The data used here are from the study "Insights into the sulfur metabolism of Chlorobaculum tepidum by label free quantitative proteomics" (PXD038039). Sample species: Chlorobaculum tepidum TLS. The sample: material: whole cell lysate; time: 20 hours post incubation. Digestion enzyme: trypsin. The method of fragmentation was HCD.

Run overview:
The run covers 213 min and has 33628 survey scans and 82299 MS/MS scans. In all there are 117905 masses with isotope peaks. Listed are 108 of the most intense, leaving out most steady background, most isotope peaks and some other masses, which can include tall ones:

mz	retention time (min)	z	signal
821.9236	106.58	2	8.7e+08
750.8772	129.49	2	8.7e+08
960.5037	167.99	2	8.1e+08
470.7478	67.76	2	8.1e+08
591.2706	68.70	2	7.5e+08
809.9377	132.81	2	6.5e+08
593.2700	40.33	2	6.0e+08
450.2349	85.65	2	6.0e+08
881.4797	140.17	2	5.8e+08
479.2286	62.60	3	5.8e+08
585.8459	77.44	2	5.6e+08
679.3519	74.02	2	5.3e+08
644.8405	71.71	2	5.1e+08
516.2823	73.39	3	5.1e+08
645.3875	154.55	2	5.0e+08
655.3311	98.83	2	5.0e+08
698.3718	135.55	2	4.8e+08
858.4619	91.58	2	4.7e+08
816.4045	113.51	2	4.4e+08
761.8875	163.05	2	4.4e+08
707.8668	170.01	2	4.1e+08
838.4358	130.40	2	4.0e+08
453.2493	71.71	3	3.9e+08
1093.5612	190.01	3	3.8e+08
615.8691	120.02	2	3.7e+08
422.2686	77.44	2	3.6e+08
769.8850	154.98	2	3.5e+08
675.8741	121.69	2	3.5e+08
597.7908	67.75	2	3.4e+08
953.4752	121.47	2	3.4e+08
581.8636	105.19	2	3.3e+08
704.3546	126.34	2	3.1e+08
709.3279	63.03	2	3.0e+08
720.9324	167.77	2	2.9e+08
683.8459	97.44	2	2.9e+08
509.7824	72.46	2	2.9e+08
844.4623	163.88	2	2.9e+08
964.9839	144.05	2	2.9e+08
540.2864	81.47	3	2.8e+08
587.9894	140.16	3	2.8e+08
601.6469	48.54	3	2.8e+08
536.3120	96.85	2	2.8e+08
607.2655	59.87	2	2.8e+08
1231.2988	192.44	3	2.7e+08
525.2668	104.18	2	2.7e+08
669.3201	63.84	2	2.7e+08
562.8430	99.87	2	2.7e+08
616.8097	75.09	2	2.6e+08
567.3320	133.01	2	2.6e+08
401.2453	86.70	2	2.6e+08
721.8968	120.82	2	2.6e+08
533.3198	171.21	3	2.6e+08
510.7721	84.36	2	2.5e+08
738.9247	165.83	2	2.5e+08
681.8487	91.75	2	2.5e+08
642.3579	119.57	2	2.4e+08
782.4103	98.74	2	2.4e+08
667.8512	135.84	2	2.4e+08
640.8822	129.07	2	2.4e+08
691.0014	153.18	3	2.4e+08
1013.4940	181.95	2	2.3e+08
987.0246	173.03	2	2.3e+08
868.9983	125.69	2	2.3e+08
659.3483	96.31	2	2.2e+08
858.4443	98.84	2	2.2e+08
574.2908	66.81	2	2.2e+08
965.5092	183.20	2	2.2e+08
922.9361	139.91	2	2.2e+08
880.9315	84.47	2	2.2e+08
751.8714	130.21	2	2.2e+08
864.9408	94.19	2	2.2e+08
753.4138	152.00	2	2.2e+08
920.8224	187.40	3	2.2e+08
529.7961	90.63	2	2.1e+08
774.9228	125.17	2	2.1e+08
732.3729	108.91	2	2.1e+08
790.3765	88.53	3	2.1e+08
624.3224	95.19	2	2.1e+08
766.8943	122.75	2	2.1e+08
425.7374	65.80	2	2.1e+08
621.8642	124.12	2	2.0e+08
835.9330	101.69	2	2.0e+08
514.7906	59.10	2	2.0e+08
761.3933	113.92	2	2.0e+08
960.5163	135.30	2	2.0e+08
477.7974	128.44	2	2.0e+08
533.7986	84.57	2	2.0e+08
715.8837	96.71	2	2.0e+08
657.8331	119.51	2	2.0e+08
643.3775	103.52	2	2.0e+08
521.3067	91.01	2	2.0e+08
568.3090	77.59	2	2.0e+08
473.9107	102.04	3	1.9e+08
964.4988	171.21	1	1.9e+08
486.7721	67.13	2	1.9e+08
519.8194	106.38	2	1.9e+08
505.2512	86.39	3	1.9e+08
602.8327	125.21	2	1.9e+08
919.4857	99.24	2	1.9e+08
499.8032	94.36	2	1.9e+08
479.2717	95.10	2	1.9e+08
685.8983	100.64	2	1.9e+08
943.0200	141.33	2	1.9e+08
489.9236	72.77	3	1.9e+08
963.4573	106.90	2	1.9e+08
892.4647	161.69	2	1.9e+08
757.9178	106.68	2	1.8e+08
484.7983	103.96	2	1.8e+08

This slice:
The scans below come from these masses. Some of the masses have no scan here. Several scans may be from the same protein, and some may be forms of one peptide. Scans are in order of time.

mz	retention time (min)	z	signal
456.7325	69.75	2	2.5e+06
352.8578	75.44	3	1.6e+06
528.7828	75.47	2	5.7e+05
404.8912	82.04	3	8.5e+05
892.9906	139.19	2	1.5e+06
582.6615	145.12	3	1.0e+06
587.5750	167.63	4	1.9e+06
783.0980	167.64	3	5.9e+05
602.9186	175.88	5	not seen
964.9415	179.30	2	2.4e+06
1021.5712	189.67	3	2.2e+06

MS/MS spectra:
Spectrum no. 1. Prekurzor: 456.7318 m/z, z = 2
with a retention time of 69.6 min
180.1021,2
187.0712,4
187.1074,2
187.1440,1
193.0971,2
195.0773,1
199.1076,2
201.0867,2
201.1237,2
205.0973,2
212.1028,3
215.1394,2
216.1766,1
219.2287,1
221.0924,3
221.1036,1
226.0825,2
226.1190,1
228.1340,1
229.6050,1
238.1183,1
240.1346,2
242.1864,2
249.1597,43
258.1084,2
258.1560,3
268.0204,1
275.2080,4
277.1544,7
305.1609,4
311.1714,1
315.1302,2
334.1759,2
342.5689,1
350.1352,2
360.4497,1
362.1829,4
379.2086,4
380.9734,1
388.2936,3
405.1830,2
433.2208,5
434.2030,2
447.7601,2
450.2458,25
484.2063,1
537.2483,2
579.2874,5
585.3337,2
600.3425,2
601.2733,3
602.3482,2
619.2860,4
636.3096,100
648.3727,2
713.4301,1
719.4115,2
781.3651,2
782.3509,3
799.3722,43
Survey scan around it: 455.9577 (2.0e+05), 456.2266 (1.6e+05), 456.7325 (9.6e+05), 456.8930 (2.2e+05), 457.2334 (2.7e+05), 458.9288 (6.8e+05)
Best match: LYGEAGFR
ID confidence: 99%
Source protein: NAD(P)-binding domain-containing protein (CT1076, Q8KDH4)
What each peak is: 636.3096 -> y6; 249.1597 -> a2; 799.3722 -> y7; 450.2458 -> y4; 277.1544 -> b2; 579.2874 -> y5; 433.2208 -> y4-NH3; 379.2086 -> y3; 362.1829 -> y3-NH3; 305.1609 -> y2-NH3; 187.0712 -> internal GE; 619.2860 -> y6-NH3; 221.0924 -> internal YG; 782.3509 -> y7-NH3; 350.1352 -> internal YGE; 334.1759 -> b3; 205.0973 -> internal GF; 193.0971 -> internal YG-CO; 258.1084 -> internal GEA; 315.1302 -> internal GEAG; 201.0867 -> internal EA; 781.3651 -> y7-H2O

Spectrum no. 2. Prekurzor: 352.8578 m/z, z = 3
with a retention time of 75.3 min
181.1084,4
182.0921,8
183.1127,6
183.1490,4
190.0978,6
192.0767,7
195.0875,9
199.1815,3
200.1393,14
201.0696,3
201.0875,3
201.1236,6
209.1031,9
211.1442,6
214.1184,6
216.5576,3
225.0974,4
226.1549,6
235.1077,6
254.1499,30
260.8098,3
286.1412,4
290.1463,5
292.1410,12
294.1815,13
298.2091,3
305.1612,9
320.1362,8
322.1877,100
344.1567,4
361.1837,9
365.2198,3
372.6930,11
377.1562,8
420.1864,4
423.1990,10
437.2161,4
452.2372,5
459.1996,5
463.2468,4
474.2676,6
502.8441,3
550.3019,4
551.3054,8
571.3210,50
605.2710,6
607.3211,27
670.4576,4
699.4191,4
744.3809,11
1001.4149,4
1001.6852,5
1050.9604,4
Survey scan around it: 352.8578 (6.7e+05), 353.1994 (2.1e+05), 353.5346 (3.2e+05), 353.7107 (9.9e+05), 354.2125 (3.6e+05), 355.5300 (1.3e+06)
Best match: LQAHGIDFR
ID confidence: 99%
Source protein: NAD(P)-binding domain-containing protein (CT1076, Q8KDH4)
What each peak is: 322.1877 -> y2; 607.3211 -> y5; 372.6930 -> y6^2+; 744.3809 -> y6; 423.1990 -> internal HGID; 305.1612 -> y2-NH3; 437.2161 -> y3; 420.1864 -> y3-NH3; 286.1412 -> internal GID; 550.3019 -> y4
Likely also present: MNLKPLADR, charge 3, m/z 353.20; its peaks: 290.1463 -> y2; 361.1837 -> y3; 474.2676 -> y4; 571.3210 -> y5; 699.4191 -> y6

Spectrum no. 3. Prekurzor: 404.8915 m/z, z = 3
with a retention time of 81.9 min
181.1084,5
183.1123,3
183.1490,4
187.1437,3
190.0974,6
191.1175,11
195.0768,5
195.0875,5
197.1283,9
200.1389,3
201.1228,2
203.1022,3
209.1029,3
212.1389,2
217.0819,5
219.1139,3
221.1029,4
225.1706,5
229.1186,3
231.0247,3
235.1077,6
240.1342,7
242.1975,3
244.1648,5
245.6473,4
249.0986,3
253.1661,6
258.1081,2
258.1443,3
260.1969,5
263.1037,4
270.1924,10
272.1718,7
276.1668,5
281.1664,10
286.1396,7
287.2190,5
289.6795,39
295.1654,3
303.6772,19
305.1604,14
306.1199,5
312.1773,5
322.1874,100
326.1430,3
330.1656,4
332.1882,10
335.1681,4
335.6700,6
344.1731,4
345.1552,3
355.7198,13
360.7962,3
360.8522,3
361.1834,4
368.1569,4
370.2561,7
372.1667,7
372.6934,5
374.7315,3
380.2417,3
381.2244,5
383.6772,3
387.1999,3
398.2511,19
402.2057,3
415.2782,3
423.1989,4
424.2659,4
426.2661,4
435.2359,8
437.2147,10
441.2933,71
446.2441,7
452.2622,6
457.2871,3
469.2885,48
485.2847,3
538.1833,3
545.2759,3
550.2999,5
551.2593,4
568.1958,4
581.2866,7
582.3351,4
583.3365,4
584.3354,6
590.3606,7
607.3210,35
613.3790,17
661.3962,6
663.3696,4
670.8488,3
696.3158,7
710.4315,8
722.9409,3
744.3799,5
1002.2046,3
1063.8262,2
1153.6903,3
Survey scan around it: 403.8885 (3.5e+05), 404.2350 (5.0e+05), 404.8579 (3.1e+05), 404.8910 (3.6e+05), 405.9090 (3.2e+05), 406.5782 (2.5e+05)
Against scan 2, this peptide measures about 156.10 Da heavier. Recurring here: scan 2's y2, y3, y4, y5, y6 and y6^2+.
Best match: RLQAHGIDFR
ID confidence: 99%
Source protein: NAD(P)-binding domain-containing protein (CT1076, Q8KDH4)
What each peak is: 322.1874 -> y2; 441.2933 -> a4; 469.2885 -> b4; 607.3210 -> y5; 303.6772 -> b5^2+; 398.2511 -> b3; 305.1604 -> y2-NH3; 191.1175 -> b3-NH3^2+; 437.2147 -> y3; 332.1882 -> b6^2+; 270.1924 -> b2; 286.1396 -> internal GID; 370.2561 -> a3; 446.2441 -> b8^2+; 235.1077 -> internal DF-CO; 452.2622 -> b4-NH3; 253.1661 -> b2-NH3; 381.2244 -> b3-NH3; 181.1084 -> internal AH-CO; 195.0875 -> internal HG; 550.2999 -> y4; 744.3799 -> y6; 372.6934 -> y6^2+; 263.1037 -> internal DF; 663.3696 -> b6; 423.1989 -> internal HGID; 209.1029 -> internal AH; 219.1139 -> y3^2+; 242.1975 -> a2; 229.1186 -> internal ID; 295.1654 -> b5-NH3^2+; 380.2417 -> b3-H2O; 201.1228 -> internal ID-CO

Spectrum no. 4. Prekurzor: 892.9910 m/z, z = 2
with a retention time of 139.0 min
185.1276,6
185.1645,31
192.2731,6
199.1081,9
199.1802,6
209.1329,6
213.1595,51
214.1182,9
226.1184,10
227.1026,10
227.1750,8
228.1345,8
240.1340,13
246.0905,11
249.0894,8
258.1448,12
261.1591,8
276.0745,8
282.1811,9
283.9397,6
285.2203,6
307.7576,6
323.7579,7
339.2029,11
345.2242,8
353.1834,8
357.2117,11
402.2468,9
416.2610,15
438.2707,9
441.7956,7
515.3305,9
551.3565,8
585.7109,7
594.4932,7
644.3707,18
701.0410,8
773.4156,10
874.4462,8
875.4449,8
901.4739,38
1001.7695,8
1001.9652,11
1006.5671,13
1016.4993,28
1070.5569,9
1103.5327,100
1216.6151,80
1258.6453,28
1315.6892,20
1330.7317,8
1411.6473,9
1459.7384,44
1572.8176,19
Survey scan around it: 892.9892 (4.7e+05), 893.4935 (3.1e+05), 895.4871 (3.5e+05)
Best match: LVIGSVLSDQEVEAAVR
ID confidence: 99%
Source protein: NAD(P)-binding domain-containing protein (CT1076, Q8KDH4)
What each peak is: 1103.5327 -> y10; 1216.6151 -> y11; 213.1595 -> b2; 1459.7384 -> y14; 901.4739 -> y8; 185.1645 -> a2; 1016.4993 -> y9; 1315.6892 -> y12; 1572.8176 -> y15; 644.3707 -> y6; 416.2610 -> y4; 240.1340 -> internal IGS-H2O; 258.1448 -> internal IGS; 357.2117 -> internal VIGS; 773.4156 -> y7; 345.2242 -> y3; 551.3565 -> b6-H2O

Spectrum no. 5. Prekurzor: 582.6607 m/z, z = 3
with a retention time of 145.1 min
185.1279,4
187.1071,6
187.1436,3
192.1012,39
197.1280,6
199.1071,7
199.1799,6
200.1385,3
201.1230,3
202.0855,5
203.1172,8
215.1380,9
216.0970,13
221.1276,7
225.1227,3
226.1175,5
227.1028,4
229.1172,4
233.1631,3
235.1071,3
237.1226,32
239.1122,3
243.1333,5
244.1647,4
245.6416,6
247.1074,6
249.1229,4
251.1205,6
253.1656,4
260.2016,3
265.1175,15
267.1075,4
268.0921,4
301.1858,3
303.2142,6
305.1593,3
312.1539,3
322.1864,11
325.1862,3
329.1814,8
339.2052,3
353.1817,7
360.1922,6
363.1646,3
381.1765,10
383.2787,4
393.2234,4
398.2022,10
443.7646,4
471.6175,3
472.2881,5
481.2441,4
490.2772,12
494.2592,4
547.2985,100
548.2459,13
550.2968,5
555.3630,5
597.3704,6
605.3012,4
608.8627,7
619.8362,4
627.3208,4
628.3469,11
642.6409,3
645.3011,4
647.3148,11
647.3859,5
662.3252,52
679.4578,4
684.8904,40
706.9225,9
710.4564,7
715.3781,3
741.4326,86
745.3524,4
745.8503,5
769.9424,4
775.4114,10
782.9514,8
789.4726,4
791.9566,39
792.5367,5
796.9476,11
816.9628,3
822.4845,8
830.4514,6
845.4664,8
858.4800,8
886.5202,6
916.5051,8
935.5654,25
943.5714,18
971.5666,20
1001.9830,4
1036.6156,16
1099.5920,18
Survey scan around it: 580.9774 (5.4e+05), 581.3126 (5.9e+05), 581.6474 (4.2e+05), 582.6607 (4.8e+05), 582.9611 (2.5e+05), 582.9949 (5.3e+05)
Best match: YTILRPGGLLN(+0.98)GPAFR
ID confidence: 99%
Source protein: NAD(P)-binding domain-containing protein (CT1076, Q8KDH4)
What each peak is: 547.2985 -> y5; 741.4326 -> y14^2+; 662.3252 -> y6; 684.8904 -> y13^2+; 791.9566 -> y15^2+; 237.1226 -> a2; 971.5666 -> b9; 943.5714 -> a9; 1099.5920 -> y11; 265.1175 -> b2; 490.2772 -> y4; 628.3469 -> y12^2+; 322.1864 -> y2; 775.4114 -> y7; 215.1380 -> internal TI; 858.4800 -> b8; 782.9514 -> y15-H2O^2+; 247.1074 -> b2-H2O; 197.1280 -> internal TI-H2O; 245.6416 -> y4^2+; 360.1922 -> b3-H2O; 550.2968 -> y11^2+; 226.1175 -> internal GPA; 647.3859 -> b5; 393.2234 -> y3; 229.1172 -> internal LN(+0.98); 645.3011 -> y6-NH3; 383.2787 -> internal ILR; 325.1862 -> internal PGGL; 187.1436 -> internal TI-CO; 305.1593 -> y2-NH3; 201.1230 -> internal LN(+0.98)-CO

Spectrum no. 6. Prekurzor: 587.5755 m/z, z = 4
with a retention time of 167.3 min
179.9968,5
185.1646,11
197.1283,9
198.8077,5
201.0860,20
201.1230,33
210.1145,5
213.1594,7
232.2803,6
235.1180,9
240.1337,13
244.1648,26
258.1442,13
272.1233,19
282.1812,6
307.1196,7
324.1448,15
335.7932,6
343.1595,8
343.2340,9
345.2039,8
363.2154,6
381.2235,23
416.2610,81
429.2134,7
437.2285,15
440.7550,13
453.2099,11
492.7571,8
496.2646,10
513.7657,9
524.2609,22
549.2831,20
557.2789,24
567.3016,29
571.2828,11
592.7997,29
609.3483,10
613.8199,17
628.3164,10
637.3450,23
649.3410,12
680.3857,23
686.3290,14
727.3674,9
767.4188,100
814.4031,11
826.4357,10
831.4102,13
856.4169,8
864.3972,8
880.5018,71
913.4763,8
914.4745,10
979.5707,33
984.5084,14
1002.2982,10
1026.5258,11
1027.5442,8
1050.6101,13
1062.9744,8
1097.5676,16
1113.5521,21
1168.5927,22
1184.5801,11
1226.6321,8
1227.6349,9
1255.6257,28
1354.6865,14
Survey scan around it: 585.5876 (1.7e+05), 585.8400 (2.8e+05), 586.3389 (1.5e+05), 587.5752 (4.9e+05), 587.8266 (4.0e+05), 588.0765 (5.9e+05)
Best match: ISGLIDRGDVAEAAVISLWHPK
ID confidence: 99%
Source protein: NAD(P)-binding domain-containing protein (CT1076, Q8KDH4)
What each peak is: 767.4188 -> y6; 880.5018 -> y7; 201.1230 -> b2; 979.5707 -> y8; 567.3016 -> y4; 244.1648 -> y2; 381.2235 -> y3; 680.3857 -> y5; 524.2609 -> internal SLWH; 272.1233 -> internal GDV; 613.8199 -> b12^2+; 437.2285 -> internal LWH; 1050.6101 -> y9; 258.1442 -> b3; 240.1337 -> b3-H2O; 440.7550 -> y7^2+; 649.3410 -> b13^2+; 1227.6349 -> b12 isotope; 343.1595 -> internal GDVA; 1226.6321 -> b12; 363.2154 -> y3-H2O

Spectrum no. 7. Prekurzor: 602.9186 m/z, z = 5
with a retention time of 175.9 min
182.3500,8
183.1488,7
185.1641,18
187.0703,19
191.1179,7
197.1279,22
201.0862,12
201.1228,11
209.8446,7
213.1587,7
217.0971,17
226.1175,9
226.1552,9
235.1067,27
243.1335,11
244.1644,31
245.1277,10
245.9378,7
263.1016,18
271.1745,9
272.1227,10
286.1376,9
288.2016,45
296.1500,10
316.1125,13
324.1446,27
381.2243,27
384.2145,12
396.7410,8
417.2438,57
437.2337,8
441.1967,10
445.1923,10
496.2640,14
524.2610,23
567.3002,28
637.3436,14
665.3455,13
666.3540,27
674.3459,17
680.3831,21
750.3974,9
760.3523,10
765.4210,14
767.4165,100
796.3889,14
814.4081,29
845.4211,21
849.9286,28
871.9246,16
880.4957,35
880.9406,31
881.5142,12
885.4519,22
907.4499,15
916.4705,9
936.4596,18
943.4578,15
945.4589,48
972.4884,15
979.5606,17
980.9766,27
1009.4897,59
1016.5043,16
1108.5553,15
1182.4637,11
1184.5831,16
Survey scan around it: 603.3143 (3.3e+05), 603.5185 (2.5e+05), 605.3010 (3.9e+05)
Against scan 6, this peptide measures about 663.28 Da heavier. Recurring here: that scan's y2, y3, y4, y5, y6, y7 and y8. Shifted by that mass, divided by the ion's charge: that scan's b12^2+ to 945.4589 (b18^2+ here), b13^2+ to 980.9766 (b19^2+ here).
Best match: FDTGDKISGLIDRGDVAEAAVISLWHPK
ID confidence: 90%
Source protein: NAD(P)-binding domain-containing protein (CT1076, Q8KDH4)
What each peak is: 767.4165 -> y6; 945.4589 -> b18^2+; 880.4957 -> y7; 880.9406 -> b17^2+; 244.1644 -> y2; 567.3002 -> y4; 235.1067 -> a2; 324.1446 -> internal WH; 980.9766 -> b19^2+; 381.2243 -> y3; 524.2610 -> internal SLWH; 845.4211 -> b16^2+; 680.3831 -> y5; 936.4596 -> b18-H2O^2+; 185.1641 -> internal VI-CO; 263.1016 -> b2; 979.5606 -> y8; 1016.5043 -> b20^2+; 871.9246 -> b17-H2O^2+; 201.0862 -> internal AE; 384.2145 -> y6^2+; 201.1228 -> internal IS; 760.3523 -> b7-NH3; 272.1227 -> internal GDV; 296.1500 -> internal WH-CO; 286.1376 -> internal DVA; 750.3974 -> y6-NH3; 226.1552 -> y2-H2O; 213.1587 -> internal VI; 191.1179 -> y3^2+

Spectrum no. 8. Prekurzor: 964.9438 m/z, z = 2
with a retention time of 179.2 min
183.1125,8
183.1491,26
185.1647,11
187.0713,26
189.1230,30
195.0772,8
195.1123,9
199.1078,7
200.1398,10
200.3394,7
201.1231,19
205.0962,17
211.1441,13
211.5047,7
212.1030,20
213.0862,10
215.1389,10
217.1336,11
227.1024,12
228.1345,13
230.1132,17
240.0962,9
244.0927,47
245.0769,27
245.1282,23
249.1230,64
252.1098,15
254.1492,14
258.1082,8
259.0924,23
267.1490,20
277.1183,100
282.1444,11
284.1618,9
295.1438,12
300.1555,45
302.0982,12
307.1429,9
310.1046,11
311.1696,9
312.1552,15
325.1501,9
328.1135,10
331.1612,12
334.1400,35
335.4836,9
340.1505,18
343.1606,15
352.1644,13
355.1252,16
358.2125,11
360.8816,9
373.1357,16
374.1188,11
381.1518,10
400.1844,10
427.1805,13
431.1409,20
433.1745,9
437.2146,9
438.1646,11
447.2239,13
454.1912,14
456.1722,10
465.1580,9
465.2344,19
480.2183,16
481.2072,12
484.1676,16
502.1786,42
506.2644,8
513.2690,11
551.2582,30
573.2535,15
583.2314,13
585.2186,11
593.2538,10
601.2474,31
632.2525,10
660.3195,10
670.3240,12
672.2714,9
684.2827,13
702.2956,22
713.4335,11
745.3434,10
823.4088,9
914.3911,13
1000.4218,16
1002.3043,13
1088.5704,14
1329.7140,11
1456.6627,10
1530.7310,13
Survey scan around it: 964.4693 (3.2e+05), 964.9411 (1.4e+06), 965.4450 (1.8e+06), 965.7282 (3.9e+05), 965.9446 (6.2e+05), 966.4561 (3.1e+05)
Best match: AGDEEVTQTSLEGFFEGL
ID confidence: 90%
Source protein: NAD(P)-binding domain-containing protein (CT1076, Q8KDH4)
What each peak is: 244.0927 -> b3; 300.1555 -> y3-H2O; 502.1786 -> b5; 334.1400 -> internal EGF; 601.2474 -> b6; 189.1230 -> y2; 702.2956 -> b7; 431.1409 -> internal GDEE; 465.2344 -> y4; 1000.4218 -> b10-H2O; 355.1252 -> b4-H2O; 484.1676 -> b5-H2O; 373.1357 -> b4; 573.2535 -> a6; 684.2827 -> b7-H2O; 447.2239 -> y4-H2O; 352.1644 -> internal GFF; 583.2314 -> b6-H2O; 331.1612 -> internal TQT; 481.2072 -> internal EGFF; 302.0982 -> internal GDE; 374.1188 -> internal DEE

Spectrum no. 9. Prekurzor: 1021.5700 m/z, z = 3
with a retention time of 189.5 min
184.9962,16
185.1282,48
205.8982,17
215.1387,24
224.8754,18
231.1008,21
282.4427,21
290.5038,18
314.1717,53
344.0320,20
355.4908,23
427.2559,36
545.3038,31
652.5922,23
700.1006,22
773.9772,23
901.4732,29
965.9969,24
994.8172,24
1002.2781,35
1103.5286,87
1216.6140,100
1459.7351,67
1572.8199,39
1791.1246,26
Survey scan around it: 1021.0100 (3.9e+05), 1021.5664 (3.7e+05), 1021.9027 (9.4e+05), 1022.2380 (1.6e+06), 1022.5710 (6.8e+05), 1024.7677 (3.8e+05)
Relative to scan 4, this peptide measures about 1277.72 Da heavier. The peaks in common include scan 4's y8, y10, y11, y14 and y15.
Best match: AIELLGPEIVDKLVIGSVLSDQEVEAAVR
ID confidence: 90%
Source protein: NAD(P)-binding domain-containing protein (CT1076, Q8KDH4)
What each peak is: 1216.6140 -> y11; 1103.5286 -> y10; 1459.7351 -> y14; 314.1717 -> b3; 185.1282 -> b2; 1572.8199 -> y15; 427.2559 -> b4; 545.3038 -> y5; 901.4732 -> y8

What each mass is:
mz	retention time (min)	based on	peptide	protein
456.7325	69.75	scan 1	LYGEAGFR	NAD(P)-binding domain-containing protein (Q8KDH4)
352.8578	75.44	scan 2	LQAHGIDFR	NAD(P)-binding domain-containing protein (Q8KDH4)
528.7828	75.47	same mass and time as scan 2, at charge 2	LQAHGIDFR	NAD(P)-binding domain-containing protein (Q8KDH4)
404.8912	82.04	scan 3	RLQAHGIDFR	NAD(P)-binding domain-containing protein (Q8KDH4)
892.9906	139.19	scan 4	LVIGSVLSDQEVEAAVR	NAD(P)-binding domain-containing protein (Q8KDH4)
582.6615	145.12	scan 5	YTILRPGGLLN(+0.98)GPAFR	NAD(P)-binding domain-containing protein (Q8KDH4)
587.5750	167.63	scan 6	ISGLIDRGDVAEAAVISLWHPK	NAD(P)-binding domain-containing protein (Q8KDH4)
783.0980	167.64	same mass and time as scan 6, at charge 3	ISGLIDRGDVAEAAVISLWHPK	NAD(P)-binding domain-containing protein (Q8KDH4)
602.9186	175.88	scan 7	FDTGDKISGLIDRGDVAEAAVISLWHPK	NAD(P)-binding domain-containing protein (Q8KDH4)
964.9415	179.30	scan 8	AGDEEVTQTSLEGFFEGL	NAD(P)-binding domain-containing protein (Q8KDH4)
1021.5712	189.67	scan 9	AIELLGPEIVDKLVIGSVLSDQEVEAAVR	NAD(P)-binding domain-containing protein (Q8KDH4)

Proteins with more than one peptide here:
- Scans 1, 2, 3, 4, 5, 6, 7, 8 and 9: 9 peptides of NAD(P)-binding domain-containing protein (CT1076, Q8KDH4). These scans cover residues 25-34, 43-71, 150-173, 178-205 and 216-233 of its 233 residues.